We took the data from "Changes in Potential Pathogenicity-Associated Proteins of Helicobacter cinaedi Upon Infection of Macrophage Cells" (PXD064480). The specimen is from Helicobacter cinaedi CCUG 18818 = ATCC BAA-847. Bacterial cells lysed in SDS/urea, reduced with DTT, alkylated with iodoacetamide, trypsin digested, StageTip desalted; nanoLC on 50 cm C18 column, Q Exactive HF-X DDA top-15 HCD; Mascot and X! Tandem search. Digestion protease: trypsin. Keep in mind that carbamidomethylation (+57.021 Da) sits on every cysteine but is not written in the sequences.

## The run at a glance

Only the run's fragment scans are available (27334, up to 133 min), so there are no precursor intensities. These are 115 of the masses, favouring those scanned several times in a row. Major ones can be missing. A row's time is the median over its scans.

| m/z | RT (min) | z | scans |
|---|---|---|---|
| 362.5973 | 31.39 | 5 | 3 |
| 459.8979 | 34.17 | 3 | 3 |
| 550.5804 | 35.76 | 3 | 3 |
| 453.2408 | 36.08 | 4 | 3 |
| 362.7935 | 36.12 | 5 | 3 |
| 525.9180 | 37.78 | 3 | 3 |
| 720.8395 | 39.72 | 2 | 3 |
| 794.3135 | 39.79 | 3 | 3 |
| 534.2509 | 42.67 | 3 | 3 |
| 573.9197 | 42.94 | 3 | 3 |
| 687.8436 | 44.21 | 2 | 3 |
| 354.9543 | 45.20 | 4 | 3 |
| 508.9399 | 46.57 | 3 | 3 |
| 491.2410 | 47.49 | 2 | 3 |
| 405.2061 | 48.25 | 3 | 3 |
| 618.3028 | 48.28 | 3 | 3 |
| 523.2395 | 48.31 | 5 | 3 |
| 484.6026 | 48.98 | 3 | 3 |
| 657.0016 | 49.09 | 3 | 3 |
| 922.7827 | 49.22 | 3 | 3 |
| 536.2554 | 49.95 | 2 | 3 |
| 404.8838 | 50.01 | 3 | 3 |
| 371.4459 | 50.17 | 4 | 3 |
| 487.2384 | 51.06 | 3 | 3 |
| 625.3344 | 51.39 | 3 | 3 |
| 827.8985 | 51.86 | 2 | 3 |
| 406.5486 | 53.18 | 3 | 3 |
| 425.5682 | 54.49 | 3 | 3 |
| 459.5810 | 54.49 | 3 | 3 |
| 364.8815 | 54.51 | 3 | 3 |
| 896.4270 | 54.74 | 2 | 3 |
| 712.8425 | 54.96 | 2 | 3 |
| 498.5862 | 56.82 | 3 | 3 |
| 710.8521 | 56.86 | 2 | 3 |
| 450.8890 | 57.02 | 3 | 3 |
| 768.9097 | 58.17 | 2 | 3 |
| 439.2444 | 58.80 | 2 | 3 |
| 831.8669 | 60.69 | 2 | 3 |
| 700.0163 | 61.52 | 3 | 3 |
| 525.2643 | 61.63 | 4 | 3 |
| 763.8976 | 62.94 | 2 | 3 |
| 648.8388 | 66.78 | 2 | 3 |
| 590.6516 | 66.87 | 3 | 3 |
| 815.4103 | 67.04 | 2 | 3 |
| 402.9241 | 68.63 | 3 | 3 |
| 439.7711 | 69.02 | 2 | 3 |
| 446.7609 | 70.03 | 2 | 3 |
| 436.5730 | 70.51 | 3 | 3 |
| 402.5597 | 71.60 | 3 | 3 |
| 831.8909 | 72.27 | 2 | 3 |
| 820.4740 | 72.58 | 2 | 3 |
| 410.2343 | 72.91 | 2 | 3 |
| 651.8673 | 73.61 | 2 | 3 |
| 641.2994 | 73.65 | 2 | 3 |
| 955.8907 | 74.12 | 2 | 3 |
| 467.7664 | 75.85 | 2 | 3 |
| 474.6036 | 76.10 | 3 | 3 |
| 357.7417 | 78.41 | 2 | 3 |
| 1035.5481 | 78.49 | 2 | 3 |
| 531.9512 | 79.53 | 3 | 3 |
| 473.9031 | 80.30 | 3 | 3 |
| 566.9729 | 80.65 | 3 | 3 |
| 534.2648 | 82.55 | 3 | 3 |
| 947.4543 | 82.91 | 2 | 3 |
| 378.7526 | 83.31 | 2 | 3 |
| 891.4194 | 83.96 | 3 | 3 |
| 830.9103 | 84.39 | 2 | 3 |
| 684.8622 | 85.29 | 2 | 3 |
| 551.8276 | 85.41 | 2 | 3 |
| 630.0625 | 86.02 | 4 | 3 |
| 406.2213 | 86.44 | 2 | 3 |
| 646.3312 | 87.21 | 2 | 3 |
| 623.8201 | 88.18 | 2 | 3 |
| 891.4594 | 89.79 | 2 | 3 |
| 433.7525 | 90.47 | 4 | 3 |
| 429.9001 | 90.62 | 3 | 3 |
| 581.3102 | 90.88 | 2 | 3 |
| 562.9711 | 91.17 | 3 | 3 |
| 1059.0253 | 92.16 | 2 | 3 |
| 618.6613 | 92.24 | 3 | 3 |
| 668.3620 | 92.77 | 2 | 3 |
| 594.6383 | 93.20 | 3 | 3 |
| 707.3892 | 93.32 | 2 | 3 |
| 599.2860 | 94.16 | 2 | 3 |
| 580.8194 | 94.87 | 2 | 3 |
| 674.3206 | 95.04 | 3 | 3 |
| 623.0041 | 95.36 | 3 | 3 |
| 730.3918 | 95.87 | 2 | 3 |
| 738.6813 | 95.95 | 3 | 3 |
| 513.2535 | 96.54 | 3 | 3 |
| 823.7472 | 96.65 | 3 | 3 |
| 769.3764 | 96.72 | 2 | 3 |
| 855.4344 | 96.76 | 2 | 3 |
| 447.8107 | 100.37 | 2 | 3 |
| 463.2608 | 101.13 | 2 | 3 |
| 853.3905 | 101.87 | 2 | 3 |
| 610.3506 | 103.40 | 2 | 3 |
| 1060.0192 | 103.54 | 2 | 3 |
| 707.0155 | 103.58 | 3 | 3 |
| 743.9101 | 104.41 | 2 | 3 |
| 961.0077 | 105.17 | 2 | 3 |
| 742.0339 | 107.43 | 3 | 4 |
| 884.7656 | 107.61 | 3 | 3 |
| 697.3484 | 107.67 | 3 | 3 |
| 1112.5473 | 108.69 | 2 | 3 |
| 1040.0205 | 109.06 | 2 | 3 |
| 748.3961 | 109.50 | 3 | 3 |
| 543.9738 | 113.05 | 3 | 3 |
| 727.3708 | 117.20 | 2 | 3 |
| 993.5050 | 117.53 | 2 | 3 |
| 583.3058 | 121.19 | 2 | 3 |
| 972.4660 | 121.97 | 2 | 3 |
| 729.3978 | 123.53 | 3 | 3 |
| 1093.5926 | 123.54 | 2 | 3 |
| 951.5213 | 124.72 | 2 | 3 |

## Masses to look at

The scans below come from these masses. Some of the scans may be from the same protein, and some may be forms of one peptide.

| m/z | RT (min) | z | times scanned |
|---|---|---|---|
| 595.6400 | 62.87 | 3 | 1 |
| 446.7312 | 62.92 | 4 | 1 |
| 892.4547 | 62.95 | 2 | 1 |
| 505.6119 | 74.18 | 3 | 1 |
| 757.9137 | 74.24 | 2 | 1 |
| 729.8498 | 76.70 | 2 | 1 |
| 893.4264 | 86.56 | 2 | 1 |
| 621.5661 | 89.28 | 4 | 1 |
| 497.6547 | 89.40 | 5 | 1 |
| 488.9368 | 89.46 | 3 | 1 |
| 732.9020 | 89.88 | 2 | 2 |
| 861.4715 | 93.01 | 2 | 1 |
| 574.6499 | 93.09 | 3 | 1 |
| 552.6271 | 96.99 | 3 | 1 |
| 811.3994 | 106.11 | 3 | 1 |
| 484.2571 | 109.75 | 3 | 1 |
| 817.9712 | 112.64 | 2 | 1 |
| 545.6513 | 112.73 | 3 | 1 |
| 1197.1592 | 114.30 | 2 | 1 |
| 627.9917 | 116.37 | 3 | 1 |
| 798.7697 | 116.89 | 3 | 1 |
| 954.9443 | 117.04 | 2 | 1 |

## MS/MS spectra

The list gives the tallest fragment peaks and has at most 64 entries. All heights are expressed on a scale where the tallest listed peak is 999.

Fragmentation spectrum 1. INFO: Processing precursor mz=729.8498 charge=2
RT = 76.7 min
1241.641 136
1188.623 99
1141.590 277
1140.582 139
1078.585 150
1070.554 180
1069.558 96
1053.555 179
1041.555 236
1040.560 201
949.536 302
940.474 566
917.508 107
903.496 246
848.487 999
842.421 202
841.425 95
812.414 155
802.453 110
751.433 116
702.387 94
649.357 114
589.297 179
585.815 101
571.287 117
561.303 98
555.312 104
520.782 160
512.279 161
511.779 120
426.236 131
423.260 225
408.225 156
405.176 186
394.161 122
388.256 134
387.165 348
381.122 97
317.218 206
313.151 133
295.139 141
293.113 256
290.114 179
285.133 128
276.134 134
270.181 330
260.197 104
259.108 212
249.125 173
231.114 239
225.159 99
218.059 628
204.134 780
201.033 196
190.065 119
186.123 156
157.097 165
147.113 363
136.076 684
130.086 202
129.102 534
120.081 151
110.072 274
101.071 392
Putative IDs:
  GCYETPGGTIYLK (99%)
What each peak is: 848.487 [y8], 136.076 [immonium Y], 218.059 [b2], 129.102 [y1-H2O], 147.113 [y1], 949.536 [y9], 423.260 [y3], 130.086 [y1-NH3], 589.297 [internal-PGGTIY], 1078.585 [y10], 1241.641 [y11], 313.151 [internal-TPGG], 426.236 [internal-PGGTI], 394.161 [internal-YET], 190.065 [a2], 751.433 [y7], 260.197 [y2], 381.122 [b3]

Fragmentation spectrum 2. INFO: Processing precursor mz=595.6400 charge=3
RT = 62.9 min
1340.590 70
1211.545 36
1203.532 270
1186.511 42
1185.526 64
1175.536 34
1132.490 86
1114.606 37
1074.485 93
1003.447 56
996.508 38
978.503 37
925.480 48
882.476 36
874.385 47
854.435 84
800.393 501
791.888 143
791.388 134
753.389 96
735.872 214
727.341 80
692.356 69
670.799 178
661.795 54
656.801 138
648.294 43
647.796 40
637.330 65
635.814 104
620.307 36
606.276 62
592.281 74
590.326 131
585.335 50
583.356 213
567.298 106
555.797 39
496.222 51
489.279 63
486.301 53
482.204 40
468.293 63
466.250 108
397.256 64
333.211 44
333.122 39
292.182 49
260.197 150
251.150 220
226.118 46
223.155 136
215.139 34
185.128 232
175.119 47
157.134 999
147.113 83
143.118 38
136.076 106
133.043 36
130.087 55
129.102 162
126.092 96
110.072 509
Putative IDs:
  AIESLCLDREEAHLK as its M+1 isotope (99%)
What each peak is: 157.134 [a2], 110.072 [immonium H], 800.393 [y13++], 185.128 [b2], 251.150 [internal-HL], 735.872 [y12++], 129.102 [y1-H2O], 260.197 [y2], 791.888 [y13-H2O++ isotope], 223.155 [internal-HL-CO], 791.388 [y13-H2O++], 635.814 [y10++], 147.113 [y1], 692.356 [y11++], 397.256 [y3], 468.293 [y4], 130.087 [y1-NH3], 555.797 [y9++], 882.476 [y7], 133.043 [immonium C(cam)]

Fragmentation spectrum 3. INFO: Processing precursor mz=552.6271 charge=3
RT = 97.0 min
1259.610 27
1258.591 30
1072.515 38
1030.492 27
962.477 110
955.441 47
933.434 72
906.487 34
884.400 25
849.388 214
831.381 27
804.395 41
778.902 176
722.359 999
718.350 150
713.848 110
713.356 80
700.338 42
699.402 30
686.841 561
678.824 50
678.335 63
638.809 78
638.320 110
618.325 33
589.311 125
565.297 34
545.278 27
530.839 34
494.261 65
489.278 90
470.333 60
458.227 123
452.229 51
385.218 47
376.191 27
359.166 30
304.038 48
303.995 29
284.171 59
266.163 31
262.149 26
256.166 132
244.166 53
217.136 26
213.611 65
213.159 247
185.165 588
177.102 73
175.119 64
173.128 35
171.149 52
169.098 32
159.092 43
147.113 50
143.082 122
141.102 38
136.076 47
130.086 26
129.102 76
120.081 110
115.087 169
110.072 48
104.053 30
Putative IDs:
  VIAPWREWELNSR (99%)
What each peak is: 722.359 [y11++], 185.165 [a2], 686.841 [y10++], 213.159 [b2], 778.902 [y12++], 458.227 [y7-H2O++], 713.848 [y11-NH3++], 638.320 [y9++], 489.278 [y4], 713.356 [y11-H2O++], 933.434 [y7], 175.119 [y1], 678.335 [y10-NH3++], 159.092 [immonium W], 804.395 [y6], 1072.515 [y8-NH3], 141.102 [internal-AP-CO], 618.325 [y5], 169.098 [internal-AP], 359.166 [y3-NH3], 1258.591 [y9-NH3], 376.191 [y3], 545.278 [y8++], 262.149 [y2], 884.400 [internal-PWREWE]

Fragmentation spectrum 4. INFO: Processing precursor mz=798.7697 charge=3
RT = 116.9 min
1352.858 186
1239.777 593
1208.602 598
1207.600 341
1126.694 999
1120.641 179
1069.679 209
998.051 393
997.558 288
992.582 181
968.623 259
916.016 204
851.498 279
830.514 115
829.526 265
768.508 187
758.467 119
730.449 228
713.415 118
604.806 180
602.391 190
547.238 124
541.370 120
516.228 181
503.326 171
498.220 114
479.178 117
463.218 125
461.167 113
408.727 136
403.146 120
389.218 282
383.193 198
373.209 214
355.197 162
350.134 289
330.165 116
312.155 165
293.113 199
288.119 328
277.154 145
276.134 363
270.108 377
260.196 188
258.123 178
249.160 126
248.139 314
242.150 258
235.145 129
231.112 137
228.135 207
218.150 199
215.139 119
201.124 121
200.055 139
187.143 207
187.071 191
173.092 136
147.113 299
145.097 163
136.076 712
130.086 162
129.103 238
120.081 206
Putative IDs:
  AN(+0.98)TIYEGEYLLGTSIARPLIAK (98%)
What each peak is: 1126.694 [y11], 136.076 [immonium Y], 1239.777 [y12], 998.051 [y18++ isotope], 270.108 [b3-H2O], 288.119 [b3], 147.113 [y1], 350.134 [internal-YEG], 997.558 [y18++], 851.498 [y16++], 968.623 [y9], 129.103 [y1-H2O], 373.209 [internal-TSIA], 1069.679 [y10], 187.143 [internal-TI-CO], 916.016 [y17++], 218.150 [y2], 293.113 [internal-YE], 383.193 [b4-H2O], 187.071 [b2], 768.508 [y7], 1352.858 [y13], 312.155 [internal-N(+0.98)TI-H2O], 130.086 [y1-NH3], 277.154 [internal-IY], 249.160 [internal-IY-CO], 463.218 [internal-IYEG], 547.238 [b5-NH3], 201.124 [y2-NH3], 541.370 [y5], 758.467 [y14++], 215.139 [internal-TI], 479.178 [internal-YEGE], 330.165 [internal-N(+0.98)TI]

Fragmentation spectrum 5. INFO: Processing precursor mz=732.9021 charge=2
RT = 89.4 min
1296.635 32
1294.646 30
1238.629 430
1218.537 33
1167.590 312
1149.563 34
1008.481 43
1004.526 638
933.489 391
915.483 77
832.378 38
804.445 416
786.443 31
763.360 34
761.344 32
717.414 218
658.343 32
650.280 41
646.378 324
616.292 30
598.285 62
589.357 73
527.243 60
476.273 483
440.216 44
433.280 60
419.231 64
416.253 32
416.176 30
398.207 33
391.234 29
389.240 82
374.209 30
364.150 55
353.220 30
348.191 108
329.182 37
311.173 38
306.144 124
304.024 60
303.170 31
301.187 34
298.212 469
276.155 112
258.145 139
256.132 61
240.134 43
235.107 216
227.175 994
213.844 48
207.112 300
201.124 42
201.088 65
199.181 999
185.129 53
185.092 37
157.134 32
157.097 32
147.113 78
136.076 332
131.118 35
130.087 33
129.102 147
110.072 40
Putative IDs:
  LLAYAESAGISIEK (99%)
What each peak is: 199.181 [a2], 227.175 [b2], 1004.526 [y10], 476.273 [y4], 298.212 [b3], 1238.629 [y12], 804.445 [y8], 933.489 [y9], 136.076 [immonium Y], 646.378 [y6], 1167.590 [y11], 207.112 [internal-AY-CO], 717.414 [y7], 235.107 [internal-AY], 129.102 [y1-H2O], 258.145 [y2-H2O], 306.144 [internal-AYA], 276.155 [y2], 348.191 [internal-LAY], 389.240 [y3], 147.113 [y1], 915.483 [y9-H2O], 589.357 [y5], 201.088 [internal-AE], 419.231 [internal-LAYA], 364.150 [internal-YAE], 185.129 [internal-LA], 201.124 [internal-IS], 329.182 [internal-SAGI], 130.087 [y1-NH3], 157.134 [internal-LA-CO], 786.443 [y8-H2O]

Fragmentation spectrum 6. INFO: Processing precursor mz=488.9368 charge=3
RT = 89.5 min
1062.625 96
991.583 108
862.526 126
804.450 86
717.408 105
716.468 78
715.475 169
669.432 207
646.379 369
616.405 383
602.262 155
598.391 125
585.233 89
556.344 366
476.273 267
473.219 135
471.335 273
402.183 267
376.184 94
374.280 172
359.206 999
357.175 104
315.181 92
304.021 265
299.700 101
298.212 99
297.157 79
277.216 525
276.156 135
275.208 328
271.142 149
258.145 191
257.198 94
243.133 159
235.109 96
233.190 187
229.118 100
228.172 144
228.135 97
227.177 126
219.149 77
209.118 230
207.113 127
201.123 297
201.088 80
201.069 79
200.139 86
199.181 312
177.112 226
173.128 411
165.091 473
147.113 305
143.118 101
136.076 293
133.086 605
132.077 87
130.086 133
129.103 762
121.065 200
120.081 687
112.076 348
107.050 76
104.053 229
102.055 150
Same neutral mass as scan 5, at another charge and at about the same time. The peaks in common include scan 5's b2, b3, y1, y2, y4, y6, y7 and y8.
Putative IDs:
  LLAYAESAGISIEK (99%)
What each peak is: 359.206 [y7++], 129.103 [y1-H2O], 646.379 [y6], 199.181 [a2], 147.113 [y1], 136.076 [immonium Y], 476.273 [y4], 258.145 [y2-H2O], 102.055 [immonium E], 276.156 [y2], 130.086 [y1-NH3], 227.177 [b2], 717.408 [y7], 298.212 [b3], 315.181 [y6-NH3++], 804.450 [y8]

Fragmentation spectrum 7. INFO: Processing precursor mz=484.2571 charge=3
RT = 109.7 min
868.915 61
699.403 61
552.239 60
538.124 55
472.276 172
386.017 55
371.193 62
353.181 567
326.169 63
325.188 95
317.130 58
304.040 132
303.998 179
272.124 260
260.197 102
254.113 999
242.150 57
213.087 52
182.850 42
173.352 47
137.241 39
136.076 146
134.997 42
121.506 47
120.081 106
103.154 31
Putative IDs:
  FELGAYALNPDIK (70%)
  anything else (30%)
What each peak is: 472.276 [y4], 136.076 [immonium Y], 120.081 [immonium F], 260.197 [y2], 699.403 [y6]

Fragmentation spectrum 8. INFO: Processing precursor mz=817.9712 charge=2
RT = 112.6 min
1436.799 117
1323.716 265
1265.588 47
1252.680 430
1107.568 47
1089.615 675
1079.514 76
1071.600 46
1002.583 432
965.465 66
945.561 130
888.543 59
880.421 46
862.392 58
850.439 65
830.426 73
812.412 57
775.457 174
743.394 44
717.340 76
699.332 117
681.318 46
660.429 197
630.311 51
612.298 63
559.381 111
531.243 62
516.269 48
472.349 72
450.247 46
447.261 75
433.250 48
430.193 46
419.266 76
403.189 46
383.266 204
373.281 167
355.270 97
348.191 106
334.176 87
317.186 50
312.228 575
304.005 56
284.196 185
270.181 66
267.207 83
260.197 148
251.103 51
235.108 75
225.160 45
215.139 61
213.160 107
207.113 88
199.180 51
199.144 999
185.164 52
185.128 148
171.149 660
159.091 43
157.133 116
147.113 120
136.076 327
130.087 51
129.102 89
Putative IDs:
  VVLAYSGGLDTSVILK (99%)
What each peak is: 199.144 [b2], 1089.615 [y11], 171.149 [a2], 312.228 [b3], 1002.583 [y10], 1252.680 [y12], 136.076 [immonium Y], 1323.716 [y13], 383.266 [b4], 660.429 [y6], 284.196 [internal-VLA], 775.457 [y7], 373.281 [y3], 260.197 [y2], 185.128 [internal-LA], 945.561 [y9], 147.113 [y1], 1436.799 [y14], 157.133 [internal-LA-CO], 559.381 [y5], 213.160 [internal-VL], 348.191 [internal-LAY], 355.270 [y3-H2O], 129.102 [y1-H2O], 207.113 [internal-AY-CO], 447.261 [internal-VLAY], 235.108 [internal-AY], 472.349 [y4], 888.543 [y8], 185.164 [internal-VL-CO], 251.103 [internal-YS], 130.087 [y1-NH3], 1071.600 [y11-H2O]

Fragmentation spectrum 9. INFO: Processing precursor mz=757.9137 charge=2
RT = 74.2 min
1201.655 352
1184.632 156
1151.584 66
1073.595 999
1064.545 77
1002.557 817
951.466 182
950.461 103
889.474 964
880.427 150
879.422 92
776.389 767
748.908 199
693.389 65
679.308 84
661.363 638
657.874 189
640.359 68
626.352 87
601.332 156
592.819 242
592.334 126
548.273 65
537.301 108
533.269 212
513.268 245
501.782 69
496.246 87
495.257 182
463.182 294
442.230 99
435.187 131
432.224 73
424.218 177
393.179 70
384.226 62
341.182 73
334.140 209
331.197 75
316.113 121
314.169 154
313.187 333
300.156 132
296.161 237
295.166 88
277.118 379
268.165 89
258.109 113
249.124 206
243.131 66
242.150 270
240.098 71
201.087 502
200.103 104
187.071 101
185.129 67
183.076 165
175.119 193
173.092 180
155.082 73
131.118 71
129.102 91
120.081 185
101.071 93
Putative IDs:
  EALQALIDKTQER (99%)
What each peak is: 1073.595 [y9], 889.474 [y7], 1002.557 [y8], 776.389 [y6], 661.363 [y5], 201.087 [b2], 1201.655 [y10], 313.187 [internal-ALQ], 242.150 [internal-LQ], 513.268 [b5], 592.819 [y10-NH3++], 296.161 [b3-H2O], 533.269 [y4], 748.908 [prec-H2O++], 175.119 [y1], 657.874 [y11++], 495.257 [b5-H2O], 173.092 [a2], 424.218 [b4-H2O], 183.076 [b2-H2O], 601.332 [y10++], 1184.632 [y10-NH3], 314.169 [b3], 258.109 [internal-QE], 537.301 [y9++], 200.103 [internal-QA], 442.230 [b4], 101.071 [immonium Q], 626.352 [b6], 496.246 [b5-NH3], 432.224 [y3], 240.098 [internal-QE-H2O], 501.782 [y8++], 185.129 [internal-AL], 693.389 [y12++], 384.226 [internal-ALQA]
Probable co-eluting peptide: SSTSSLASLSAQMDK/2 at m/z 756.87, with 393.179 [y3], 679.308 [y6], 879.422 [y8], 950.461 [y9]

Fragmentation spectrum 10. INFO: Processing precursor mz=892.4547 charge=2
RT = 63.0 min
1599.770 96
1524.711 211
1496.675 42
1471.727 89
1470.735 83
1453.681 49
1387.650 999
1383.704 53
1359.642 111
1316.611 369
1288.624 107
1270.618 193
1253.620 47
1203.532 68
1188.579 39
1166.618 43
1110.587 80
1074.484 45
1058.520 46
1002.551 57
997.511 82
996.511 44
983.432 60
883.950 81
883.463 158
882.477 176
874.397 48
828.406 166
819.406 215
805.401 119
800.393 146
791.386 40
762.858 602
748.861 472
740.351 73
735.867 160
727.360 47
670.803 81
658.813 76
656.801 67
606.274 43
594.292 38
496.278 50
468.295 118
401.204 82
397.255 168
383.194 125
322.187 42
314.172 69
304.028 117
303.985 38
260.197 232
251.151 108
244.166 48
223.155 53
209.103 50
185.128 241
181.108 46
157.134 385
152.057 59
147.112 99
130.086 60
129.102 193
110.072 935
Putative IDs:
  AIESLCLDREEAHLK (99%)
What each peak is: 1387.650 [b12], 110.072 [immonium H], 762.858 [b13++], 157.134 [a2], 1316.611 [b11], 185.128 [b2], 260.197 [y2], 819.406 [b14++], 1524.711 [b13], 129.102 [y1-H2O], 1270.618 [y10], 882.477 [y7], 397.255 [y3], 735.867 [y12++], 800.393 [y13++], 383.194 [b4-H2O], 468.295 [y4], 251.151 [internal-HL], 1288.624 [a11], 147.112 [y1], 1599.770 [y13], 1471.727 [y12 isotope], 1470.735 [y12], 401.204 [b4], 997.511 [y8], 883.950 [prec-NH3++], 1110.587 [y9], 658.813 [b11++], 314.172 [b3], 130.086 [y1-NH3], 1383.704 [y11], 223.155 [internal-HL-CO], 496.278 [b5-H2O], 209.103 [internal-AH], 727.360 [y12-NH3++], 1058.520 [b9], 181.108 [internal-AH-CO], 322.187 [internal-AHL], 791.386 [y13-H2O++], 594.292 [b10++]

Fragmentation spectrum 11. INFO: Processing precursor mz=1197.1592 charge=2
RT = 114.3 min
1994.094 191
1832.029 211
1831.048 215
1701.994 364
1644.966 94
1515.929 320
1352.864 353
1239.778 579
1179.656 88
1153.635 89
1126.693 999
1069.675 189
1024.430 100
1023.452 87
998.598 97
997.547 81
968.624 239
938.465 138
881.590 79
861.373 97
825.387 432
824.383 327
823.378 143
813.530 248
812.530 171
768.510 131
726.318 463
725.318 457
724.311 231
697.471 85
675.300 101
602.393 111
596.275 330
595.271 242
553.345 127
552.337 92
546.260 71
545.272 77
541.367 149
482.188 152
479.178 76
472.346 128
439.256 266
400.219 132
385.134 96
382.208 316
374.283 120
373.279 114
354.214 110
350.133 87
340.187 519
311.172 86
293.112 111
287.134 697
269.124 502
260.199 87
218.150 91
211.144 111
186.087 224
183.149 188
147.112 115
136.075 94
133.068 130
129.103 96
Against scan 4, the neutral mass is about 0.98 Da lighter. Recurring here: that scan's y5, y7, y9, y10, y11, y12, y13 and y18++. Shifted by that mass: that scan's b2 to 186.087, b3 to 287.134.
Putative IDs:
  ANTIYEGEYLLGTSIARPLIAK (99%)
What each peak is: 1126.693 [y11], 287.134 [b3], 1239.778 [y12], 269.124 [b3-H2O], 1701.994 [y16], 1352.864 [y13], 1515.929 [y14], 382.208 [b4-H2O], 968.624 [y9], 186.087 [b2], 1831.048 [y17], 1994.094 [y18], 1069.675 [y10], 183.149 [internal-PL-CO], 541.367 [y5], 400.219 [b4], 768.510 [y7], 147.112 [y1], 293.112 [internal-YE], 211.144 [internal-PL], 675.300 [b6-NH3], 1024.430 [b9-NH3], 129.103 [y1-H2O], 136.075 [immonium Y], 1644.966 [y15], 218.150 [y2], 350.133 [internal-YEG], 697.471 [y6], 997.547 [y18++], 881.590 [y8], 545.272 [b5-H2O], 479.178 [internal-YEGE], 546.260 [b5-NH3]

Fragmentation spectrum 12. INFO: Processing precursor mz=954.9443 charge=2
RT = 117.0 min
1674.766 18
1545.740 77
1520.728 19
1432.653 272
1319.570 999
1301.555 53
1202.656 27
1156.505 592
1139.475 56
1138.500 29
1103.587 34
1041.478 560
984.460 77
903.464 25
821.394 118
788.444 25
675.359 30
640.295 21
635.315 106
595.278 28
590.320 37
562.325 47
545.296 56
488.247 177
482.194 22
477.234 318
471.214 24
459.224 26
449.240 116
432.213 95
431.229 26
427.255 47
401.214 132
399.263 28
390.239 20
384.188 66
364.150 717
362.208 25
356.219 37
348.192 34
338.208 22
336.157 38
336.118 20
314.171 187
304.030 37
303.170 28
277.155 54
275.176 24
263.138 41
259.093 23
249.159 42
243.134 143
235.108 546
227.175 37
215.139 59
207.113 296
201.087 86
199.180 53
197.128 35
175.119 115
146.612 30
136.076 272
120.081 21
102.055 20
Putative IDs:
  YAELIYN(+0.98)GYWFSPER (99%)
What each peak is: 1319.570 [y10], 364.150 [b3], 1156.505 [y9], 1041.478 [y8], 235.108 [b2], 477.234 [b4], 207.113 [a2], 1432.653 [y11], 136.076 [immonium Y], 314.171 [internal-AEL], 488.247 [y4], 243.134 [internal-EL], 401.214 [y3], 821.394 [y6], 449.240 [a4], 175.119 [y1], 635.315 [y5], 201.087 [internal-AE], 984.460 [y7], 1545.740 [y12], 384.188 [y3-NH3], 215.139 [internal-EL-CO], 1139.475 [y9-NH3], 277.155 [internal-IY], 199.180 [internal-LI-CO], 1301.555 [y10-H2O], 427.255 [internal-AELI], 562.325 [a5], 249.159 [internal-IY-CO], 336.157 [a3], 356.219 [internal-ELI], 590.320 [b5], 227.175 [internal-LI], 1138.500 [y9-H2O], 459.224 [b4-H2O], 338.208 [internal-ELI-H2O], 120.081 [immonium F], 102.055 [immonium E], 390.239 [internal-LIY], 336.118 [internal-YN(+0.98)G], 1674.766 [y13]

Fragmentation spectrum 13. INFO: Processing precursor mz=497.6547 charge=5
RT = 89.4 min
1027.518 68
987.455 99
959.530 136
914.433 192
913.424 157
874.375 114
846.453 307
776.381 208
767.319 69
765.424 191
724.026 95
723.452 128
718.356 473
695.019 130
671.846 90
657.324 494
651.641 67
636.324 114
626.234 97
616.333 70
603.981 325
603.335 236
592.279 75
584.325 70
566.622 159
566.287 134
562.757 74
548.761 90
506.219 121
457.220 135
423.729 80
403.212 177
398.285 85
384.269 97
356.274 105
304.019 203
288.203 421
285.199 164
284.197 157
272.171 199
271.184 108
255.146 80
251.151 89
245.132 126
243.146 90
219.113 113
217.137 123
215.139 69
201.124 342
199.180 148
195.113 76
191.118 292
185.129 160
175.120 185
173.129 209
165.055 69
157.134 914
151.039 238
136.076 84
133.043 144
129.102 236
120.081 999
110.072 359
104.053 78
Putative IDs:
  AIESLCLDREEAHLKDSIMPR as its M+1 isotope (99%)
What each peak is: 157.134 [a2], 657.324 [y16+++], 718.356 [y6], 110.072 [immonium H], 603.981 [y15+++], 846.453 [y7], 603.335 [y5], 272.171 [y2], 175.120 [y1], 403.212 [y3], 185.129 [b2], 566.622 [y14+++ isotope], 133.043 [immonium C(cam)], 959.530 [y8], 566.287 [y14+++], 695.019 [y17+++], 724.026 [y18+++], 255.146 [y2-NH3], 423.729 [y7++], 104.053 [immonium M], 584.325 [y10++]

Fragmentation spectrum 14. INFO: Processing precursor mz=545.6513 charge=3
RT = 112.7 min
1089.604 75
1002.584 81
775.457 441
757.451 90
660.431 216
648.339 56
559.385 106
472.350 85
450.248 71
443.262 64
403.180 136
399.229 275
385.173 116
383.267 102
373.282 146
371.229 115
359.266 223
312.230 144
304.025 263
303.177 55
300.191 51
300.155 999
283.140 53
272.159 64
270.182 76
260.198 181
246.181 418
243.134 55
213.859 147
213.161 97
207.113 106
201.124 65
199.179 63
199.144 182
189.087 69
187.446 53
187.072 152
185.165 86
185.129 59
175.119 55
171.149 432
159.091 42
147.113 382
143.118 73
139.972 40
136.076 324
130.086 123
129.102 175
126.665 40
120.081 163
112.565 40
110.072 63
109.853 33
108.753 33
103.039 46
The same neutral mass as scan 8, at another charge and at about the same time. Shared peaks include that scan's y1, y2, y3, y4, y5, y6, y7 and y10.
Putative IDs:
  VVLAYSGGLDTSVILK (99%)
What each peak is: 775.457 [y7], 171.149 [a2], 147.113 [y1], 136.076 [immonium Y], 660.431 [y6], 199.144 [b2], 260.198 [y2], 129.102 [y1-H2O], 373.282 [y3], 312.230 [b3], 403.180 [internal-DTSV], 130.086 [y1-NH3], 559.385 [y5], 383.267 [b4], 757.451 [y7-H2O], 472.350 [y4], 1002.584 [y10], 300.191 [internal-SVI]

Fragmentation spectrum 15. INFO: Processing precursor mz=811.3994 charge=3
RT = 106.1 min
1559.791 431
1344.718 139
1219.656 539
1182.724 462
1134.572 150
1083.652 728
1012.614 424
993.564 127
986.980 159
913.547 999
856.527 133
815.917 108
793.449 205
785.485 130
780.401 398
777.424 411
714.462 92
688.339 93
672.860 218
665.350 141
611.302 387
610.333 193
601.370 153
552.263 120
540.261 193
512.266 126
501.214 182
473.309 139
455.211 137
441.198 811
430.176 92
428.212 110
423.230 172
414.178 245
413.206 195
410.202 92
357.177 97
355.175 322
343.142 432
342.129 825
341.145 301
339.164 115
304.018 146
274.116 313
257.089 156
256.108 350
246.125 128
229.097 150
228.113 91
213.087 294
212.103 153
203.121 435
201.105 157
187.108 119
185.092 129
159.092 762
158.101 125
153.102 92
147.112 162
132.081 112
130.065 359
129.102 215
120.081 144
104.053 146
Putative IDs:
  WSVSPMNAPNEPESIKLEFEK (99%)
What each peak is: 159.092 [immonium W], 1219.656 [y10], 343.142 [internal-PMN], 1559.791 [y13], 780.401 [y13++], 256.108 [b2-H2O], 355.175 [b3-H2O], 274.116 [b2], 341.145 [internal-PNE], 414.178 [internal-PMNA], 129.102 [y1-H2O], 793.449 [y6], 610.333 [y10++], 423.230 [y3], 147.112 [y1], 986.980 [y17++], 104.053 [immonium M], 120.081 [immonium F], 665.350 [y5], 246.125 [a2], 993.564 [y8], 552.263 [y4], 815.917 [y14++], 430.176 [internal-SPMN]

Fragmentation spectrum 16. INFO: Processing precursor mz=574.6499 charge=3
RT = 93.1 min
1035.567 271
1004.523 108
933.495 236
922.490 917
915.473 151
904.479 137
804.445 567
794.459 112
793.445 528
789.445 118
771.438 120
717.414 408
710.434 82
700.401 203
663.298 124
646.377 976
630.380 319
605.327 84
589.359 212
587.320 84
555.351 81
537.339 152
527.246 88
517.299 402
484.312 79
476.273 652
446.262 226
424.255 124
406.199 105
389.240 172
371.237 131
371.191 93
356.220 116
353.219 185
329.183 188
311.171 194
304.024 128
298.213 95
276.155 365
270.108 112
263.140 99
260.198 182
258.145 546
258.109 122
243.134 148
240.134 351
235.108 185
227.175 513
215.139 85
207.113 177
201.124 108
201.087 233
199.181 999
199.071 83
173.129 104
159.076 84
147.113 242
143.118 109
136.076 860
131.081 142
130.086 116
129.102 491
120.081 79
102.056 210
Compared with scan 5, this peptide measures about 257.14 Da heavier. The peaks in common include scan 5's y3, y4, y5, y6, y7, y8, y9 and y10. Shifted by that mass: that scan's b2 to 484.312 (b4 here), b3 to 555.351 (b5 here).
Putative IDs:
  EKLLAYAESAGISIEK (99%)
What each peak is: 646.377 [y6], 136.076 [immonium Y], 476.273 [y4], 804.445 [y8], 258.145 [b2], 129.102 [y1-H2O], 717.414 [y7], 276.155 [y2], 240.134 [b2-H2O], 147.113 [y1], 933.495 [y9], 201.087 [internal-AE], 589.359 [y5], 102.056 [a1], 700.401 [b6-H2O], 329.183 [internal-SAGI], 353.219 [b3-H2O], 235.108 [internal-AY], 207.113 [internal-AY-CO], 389.240 [y3], 537.339 [b5-H2O], 915.473 [y9-H2O], 243.134 [internal-IE], 131.081 [internal-SA-CO], 771.438 [b7-H2O], 789.445 [b7], 130.086 [y1-NH3], 1004.523 [y10], 201.124 [internal-IS], 173.129 [internal-IS-CO], 298.213 [internal-LLA], 215.139 [internal-IE-CO], 159.076 [internal-SA], 555.351 [b5], 484.312 [b4]
Probable co-eluting peptide: ILEYIAGEIK/2 at m/z 574.83, with 227.175 [b2], 260.198 [y2], 356.220 [b3], 446.262 [y4], 517.299 [y5], 630.380 [y6], 793.445 [y7], 922.490 [y8], 1035.567 [y9]

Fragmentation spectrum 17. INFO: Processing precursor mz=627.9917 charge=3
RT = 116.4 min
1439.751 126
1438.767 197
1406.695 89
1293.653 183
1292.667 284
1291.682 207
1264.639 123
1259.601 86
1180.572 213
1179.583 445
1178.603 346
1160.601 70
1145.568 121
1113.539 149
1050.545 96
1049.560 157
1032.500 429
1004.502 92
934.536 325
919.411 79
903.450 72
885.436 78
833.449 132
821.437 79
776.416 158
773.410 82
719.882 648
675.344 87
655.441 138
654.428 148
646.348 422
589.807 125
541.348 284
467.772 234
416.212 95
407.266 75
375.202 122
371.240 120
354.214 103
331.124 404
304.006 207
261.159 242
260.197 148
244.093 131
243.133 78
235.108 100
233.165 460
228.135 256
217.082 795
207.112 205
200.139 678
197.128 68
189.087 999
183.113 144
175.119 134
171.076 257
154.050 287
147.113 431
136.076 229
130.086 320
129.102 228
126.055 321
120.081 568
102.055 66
Putative IDs:
  SENIFIEDLREEFIK (99%)
What each peak is: 189.087 [a2], 217.082 [b2], 200.139 [internal-NI-CO], 719.882 [y11++], 120.081 [immonium F], 233.165 [internal-IF-CO], 147.113 [y1], 646.348 [y10++], 331.124 [b3], 1178.603 [y9], 934.536 [y7], 130.086 [y1-NH3], 228.135 [internal-NI], 261.159 [internal-IF], 467.772 [y7++], 129.102 [y1-H2O], 1291.682 [y10], 1438.767 [y11], 776.416 [y12++], 1049.560 [y8], 260.197 [y2], 833.449 [y13++], 244.093 [internal-EN], 589.807 [y9++], 375.202 [internal-NIF], 243.133 [internal-IE], 407.266 [y3], 1160.601 [y9-H2O], 102.055 [immonium E]

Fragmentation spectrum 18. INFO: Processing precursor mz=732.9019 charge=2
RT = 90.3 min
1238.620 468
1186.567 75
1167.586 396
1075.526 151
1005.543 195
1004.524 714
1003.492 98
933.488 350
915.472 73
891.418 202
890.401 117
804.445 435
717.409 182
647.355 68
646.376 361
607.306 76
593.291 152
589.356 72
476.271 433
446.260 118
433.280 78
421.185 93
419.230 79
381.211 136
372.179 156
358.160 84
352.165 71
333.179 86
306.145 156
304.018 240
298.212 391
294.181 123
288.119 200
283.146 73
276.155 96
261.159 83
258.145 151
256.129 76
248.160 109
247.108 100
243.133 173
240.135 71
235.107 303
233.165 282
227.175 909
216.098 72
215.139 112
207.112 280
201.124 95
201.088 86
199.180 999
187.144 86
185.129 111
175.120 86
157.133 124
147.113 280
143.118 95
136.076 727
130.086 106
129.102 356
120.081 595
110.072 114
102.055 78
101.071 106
Same precursor as scan 5. Recurring here: scan 5's y5, y6, y7, y8, y9, y10, y11 and y12.
Putative IDs:
  LLAYAESAGISIEK (99%)
What each peak is: 199.180 [a2], 227.175 [b2], 136.076 [immonium Y], 1004.524 [y10], 1238.620 [y12], 804.445 [y8], 476.271 [y4], 1167.586 [y11], 298.212 [b3], 646.376 [y6], 129.102 [y1-H2O], 933.488 [y9], 235.107 [internal-AY], 207.112 [internal-AY-CO], 147.113 [y1], 288.119 [internal-AES], 717.409 [y7], 243.133 [internal-IE], 306.145 [internal-AYA], 258.145 [y2-H2O], 157.133 [internal-LA-CO], 215.139 [internal-IE-CO], 185.129 [internal-LA], 130.086 [y1-NH3], 276.155 [y2], 201.124 [internal-IS], 201.088 [internal-AE], 419.230 [internal-LAYA], 102.055 [immonium E], 915.472 [y9-H2O], 589.356 [y5], 216.098 [internal-SAG]

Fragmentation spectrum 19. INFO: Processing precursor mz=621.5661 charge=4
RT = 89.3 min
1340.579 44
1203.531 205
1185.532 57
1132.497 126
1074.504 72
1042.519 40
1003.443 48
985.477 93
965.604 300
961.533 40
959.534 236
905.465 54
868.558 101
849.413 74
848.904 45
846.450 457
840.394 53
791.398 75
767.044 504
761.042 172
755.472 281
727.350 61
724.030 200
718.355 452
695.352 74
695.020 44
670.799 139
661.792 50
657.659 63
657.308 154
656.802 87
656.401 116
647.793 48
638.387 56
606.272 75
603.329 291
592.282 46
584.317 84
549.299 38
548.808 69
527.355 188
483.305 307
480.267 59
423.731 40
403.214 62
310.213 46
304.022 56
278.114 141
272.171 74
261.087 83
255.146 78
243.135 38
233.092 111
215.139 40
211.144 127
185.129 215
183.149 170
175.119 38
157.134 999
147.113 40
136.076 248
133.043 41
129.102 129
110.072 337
Compared with scan 10, this peptide measures about 699.34 Da heavier. Shared peaks include scan 10's b2. Moved by the same mass: scan 10's y1 to 846.450 (y7 here), y2 to 959.534 (y8 here).
Putative IDs:
  AIESLCLDREEAHLKDSIMPR (99%)
What each peak is: 157.134 [a2], 767.044 [y19+++], 846.450 [y7], 718.355 [y6], 110.072 [immonium H], 603.329 [y5], 959.534 [y8], 185.129 [b2], 724.030 [y18+++], 985.477 [y16++], 584.317 [y10++], 255.146 [y2-NH3], 695.352 [y17+++ isotope], 272.171 [y2], 403.214 [y3], 480.267 [y8++], 905.465 [y15++], 695.020 [y17+++], 133.043 [immonium C(cam)], 215.139 [internal-IE-CO], 423.731 [y7++], 243.135 [internal-IE], 175.119 [y1]

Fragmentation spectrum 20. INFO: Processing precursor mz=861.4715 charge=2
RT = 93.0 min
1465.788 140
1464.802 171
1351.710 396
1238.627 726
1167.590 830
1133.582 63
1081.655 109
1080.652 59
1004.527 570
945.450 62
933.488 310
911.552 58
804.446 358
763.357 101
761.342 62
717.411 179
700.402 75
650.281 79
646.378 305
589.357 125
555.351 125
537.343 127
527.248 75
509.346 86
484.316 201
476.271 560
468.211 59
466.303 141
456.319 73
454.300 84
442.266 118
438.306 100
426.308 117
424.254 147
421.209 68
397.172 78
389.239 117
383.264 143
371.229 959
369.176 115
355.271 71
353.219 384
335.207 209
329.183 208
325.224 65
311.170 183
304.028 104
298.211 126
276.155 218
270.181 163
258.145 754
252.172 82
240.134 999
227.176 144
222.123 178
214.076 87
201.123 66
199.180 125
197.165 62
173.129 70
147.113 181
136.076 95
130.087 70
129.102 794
The same neutral mass as scan 16, at another charge and at about the same time. The peaks in common include that scan's y3, y4, y5, y6, y7, y8, y9 and y10.
Putative IDs:
  EKLLAYAESAGISIEK (99%)
What each peak is: 240.134 [b2-H2O], 371.229 [b3], 1167.590 [y11], 129.102 [y1-H2O], 258.145 [b2], 1238.627 [y12], 1004.527 [y10], 476.271 [y4], 1351.710 [y13], 353.219 [b3-H2O], 804.446 [y8], 933.488 [y9], 646.378 [y6], 276.155 [y2], 329.183 [internal-SAGI], 484.316 [b4], 147.113 [y1], 717.411 [y7], 1464.802 [y14], 227.176 [internal-LL], 466.303 [b4-H2O], 537.343 [b5-H2O], 298.211 [internal-LLA], 199.180 [internal-LL-CO], 589.357 [y5], 555.351 [b5], 389.239 [y3], 426.308 [internal-KLLA], 136.076 [immonium Y], 700.402 [b6-H2O], 456.319 [a4], 355.271 [internal-KLL], 130.087 [y1-NH3], 173.129 [internal-IS-CO], 201.123 [internal-IS], 1133.582 [b11]

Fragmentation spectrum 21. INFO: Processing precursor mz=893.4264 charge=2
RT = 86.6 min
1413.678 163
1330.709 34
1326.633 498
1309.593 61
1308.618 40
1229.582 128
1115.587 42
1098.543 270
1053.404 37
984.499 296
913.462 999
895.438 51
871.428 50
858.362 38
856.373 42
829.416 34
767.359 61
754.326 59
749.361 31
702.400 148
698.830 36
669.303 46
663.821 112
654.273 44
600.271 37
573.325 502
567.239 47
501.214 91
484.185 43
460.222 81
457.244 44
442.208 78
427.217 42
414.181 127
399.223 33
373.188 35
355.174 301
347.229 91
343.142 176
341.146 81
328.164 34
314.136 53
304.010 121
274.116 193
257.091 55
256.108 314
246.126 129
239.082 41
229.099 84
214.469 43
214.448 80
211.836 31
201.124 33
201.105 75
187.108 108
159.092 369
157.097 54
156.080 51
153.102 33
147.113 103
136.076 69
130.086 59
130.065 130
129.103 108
Against scan 15, the neutral mass is about 646.34 Da lighter. Recurring here: that scan's b2 and y1. Shifted by that mass, divided by the ion's charge: that scan's y8 to 347.229 (y3 here), y10 to 573.325 (y5 here), y13 to 913.462 (y8 here), y17++ to 663.821 (y12++ here).
Putative IDs:
  WSVSPMNAPNEPESIK (99%)
What each peak is: 913.462 [y8], 573.325 [y5], 1326.633 [y12], 159.092 [immonium W], 256.108 [b2-H2O], 355.174 [b3-H2O], 984.499 [y9], 1098.543 [y10], 274.116 [b2], 343.142 [internal-PMN], 1413.678 [y13], 246.126 [a2], 1229.582 [y11], 414.181 [internal-PMNA], 663.821 [y12++], 129.103 [y1-H2O], 187.108 [internal-SV], 147.113 [y1], 347.229 [y3], 229.099 [internal-PM], 341.146 [internal-PNE], 460.222 [b4], 442.208 [b4-H2O], 201.105 [internal-PM-CO], 130.086 [y1-NH3], 314.136 [internal-PES], 567.239 [internal-PNEPE], 654.273 [internal-PNEPES], 856.373 [b8-NH3], 427.217 [internal-PESI], 1308.618 [y12-H2O], 698.830 [y13-NH3++], 373.188 [b3], 201.124 [internal-SI]

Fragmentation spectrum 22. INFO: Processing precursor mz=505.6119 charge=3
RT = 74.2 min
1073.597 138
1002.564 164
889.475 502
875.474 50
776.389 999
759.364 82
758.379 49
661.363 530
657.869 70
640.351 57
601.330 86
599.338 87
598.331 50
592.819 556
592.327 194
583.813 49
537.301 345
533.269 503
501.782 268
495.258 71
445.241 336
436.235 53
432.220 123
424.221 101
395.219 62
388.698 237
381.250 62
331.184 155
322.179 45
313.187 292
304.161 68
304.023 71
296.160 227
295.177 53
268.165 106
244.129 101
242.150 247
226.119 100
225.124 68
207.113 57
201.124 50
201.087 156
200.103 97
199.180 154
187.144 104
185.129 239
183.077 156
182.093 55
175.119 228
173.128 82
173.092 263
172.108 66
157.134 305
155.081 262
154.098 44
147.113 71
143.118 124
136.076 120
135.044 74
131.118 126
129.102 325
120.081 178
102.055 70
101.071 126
The same neutral mass as scan 9, at another charge and at about the same time. Recurring here: scan 9's y6, y7, y8, y8++, y9, y9++, y10++ and y11++.
Putative IDs:
  EALQALIDKTQER (99%)
What each peak is: 776.389 [y6], 592.819 [y10-NH3++], 661.363 [y5], 533.269 [y4], 889.475 [y7], 537.301 [y9++], 445.241 [y7++], 157.134 [internal-AL-CO], 313.187 [internal-ALQ], 501.782 [y8++], 173.092 [a2], 242.150 [internal-LQ], 185.129 [internal-AL], 388.698 [y6++], 175.119 [y1], 296.160 [b3-H2O], 592.327 [y10-H2O++], 1002.564 [y8], 183.077 [b2-H2O], 201.087 [b2], 331.184 [y5++], 1073.597 [y9], 101.071 [immonium Q], 432.220 [y3], 424.221 [b4-H2O], 244.129 [internal-DK], 200.103 [internal-QA], 601.330 [y10++], 759.364 [y6-NH3], 495.258 [b5-H2O], 102.055 [a1], 657.869 [y11++], 304.161 [y2], 172.108 [internal-QA-CO], 436.235 [y7-H2O++], 758.379 [y6-H2O], 322.179 [y5-H2O++]

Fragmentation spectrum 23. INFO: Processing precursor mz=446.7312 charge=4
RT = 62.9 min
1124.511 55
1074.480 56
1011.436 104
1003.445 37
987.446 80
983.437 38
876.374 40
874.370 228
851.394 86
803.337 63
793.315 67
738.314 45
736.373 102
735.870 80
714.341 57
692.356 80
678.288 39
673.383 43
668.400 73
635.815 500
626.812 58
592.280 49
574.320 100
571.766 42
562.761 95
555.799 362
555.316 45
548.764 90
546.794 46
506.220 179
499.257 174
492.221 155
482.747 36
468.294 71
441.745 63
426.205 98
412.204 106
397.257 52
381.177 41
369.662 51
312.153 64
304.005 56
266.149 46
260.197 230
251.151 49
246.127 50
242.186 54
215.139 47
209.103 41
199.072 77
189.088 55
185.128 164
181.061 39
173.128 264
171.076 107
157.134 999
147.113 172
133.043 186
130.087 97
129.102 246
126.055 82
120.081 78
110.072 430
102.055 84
The same neutral mass as scan 10, in a different charge state and at about the same time. The peaks in common include that scan's b2, y1, y2, y3, y4 and y12++.
Putative IDs:
  AIESLCLDREEAHLK (99%)
What each peak is: 157.134 [a2], 635.815 [y10++], 110.072 [immonium H], 555.799 [y9++], 129.102 [y1-H2O], 260.197 [y2], 133.043 [immonium C(cam)], 499.257 [y8++], 147.113 [y1], 185.128 [b2], 736.373 [y12++ isotope], 130.087 [y1-NH3], 102.055 [immonium E], 735.870 [y12++], 692.356 [y11++], 468.294 [y4], 441.745 [y7++], 626.812 [y10-H2O++], 242.186 [y2-H2O], 397.257 [y3], 251.151 [internal-HL], 546.794 [y9-H2O++], 209.103 [internal-AH]

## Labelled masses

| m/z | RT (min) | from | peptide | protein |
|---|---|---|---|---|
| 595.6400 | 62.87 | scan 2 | AIESLCLDREEAHLK as its M+1 isotope | argG |
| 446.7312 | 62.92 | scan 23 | AIESLCLDREEAHLK | argG |
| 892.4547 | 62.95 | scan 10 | AIESLCLDREEAHLK | argG |
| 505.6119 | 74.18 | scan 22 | EALQALIDKTQER | argG |
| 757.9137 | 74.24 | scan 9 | EALQALIDKTQER | argG |
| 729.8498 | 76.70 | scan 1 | GCYETPGGTIYLK | argG |
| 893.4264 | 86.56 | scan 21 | WSVSPMNAPNEPESIK | argG |
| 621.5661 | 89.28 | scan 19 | AIESLCLDREEAHLKDSIMPR | argG |
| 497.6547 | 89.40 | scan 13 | AIESLCLDREEAHLKDSIMPR as its M+1 isotope | argG |
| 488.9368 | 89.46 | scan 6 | LLAYAESAGISIEK | argG |
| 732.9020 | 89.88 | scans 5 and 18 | LLAYAESAGISIEK | argG |
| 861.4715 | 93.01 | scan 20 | EKLLAYAESAGISIEK | argG |
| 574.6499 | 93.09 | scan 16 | EKLLAYAESAGISIEK | argG |
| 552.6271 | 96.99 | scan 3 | VIAPWREWELNSR | argG |
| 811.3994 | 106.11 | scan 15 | WSVSPMNAPNEPESIKLEFEK | argG |
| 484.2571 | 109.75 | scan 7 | FELGAYALNPDIK (uncertain) | argG, if the peptide is right |
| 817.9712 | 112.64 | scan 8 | VVLAYSGGLDTSVILK | argG |
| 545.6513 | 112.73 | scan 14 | VVLAYSGGLDTSVILK | argG |
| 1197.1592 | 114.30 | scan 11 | ANTIYEGEYLLGTSIARPLIAK | argG |
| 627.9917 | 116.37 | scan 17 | SENIFIEDLREEFIK | argG |
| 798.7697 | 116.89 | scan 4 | AN(+0.98)TIYEGEYLLGTSIARPLIAK | argG |
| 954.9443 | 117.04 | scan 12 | YAELIYN(+0.98)GYWFSPER | argG |

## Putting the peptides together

- Scans 1, 2, 3, 4, 5, 6, 8, 9, 10, 11, 12, 13, 14, 15, 16, 17, 18, 19, 20, 21, 22 and 23: 13 peptides of Argininosuccinate synthase (argG, A0AAI8MPP7). These scans cover residues 6-21, 58-72, 81-102, 143-171, 208-228, 274-286 and 290-338 of its 401 residues. Scan 7 may belong here too.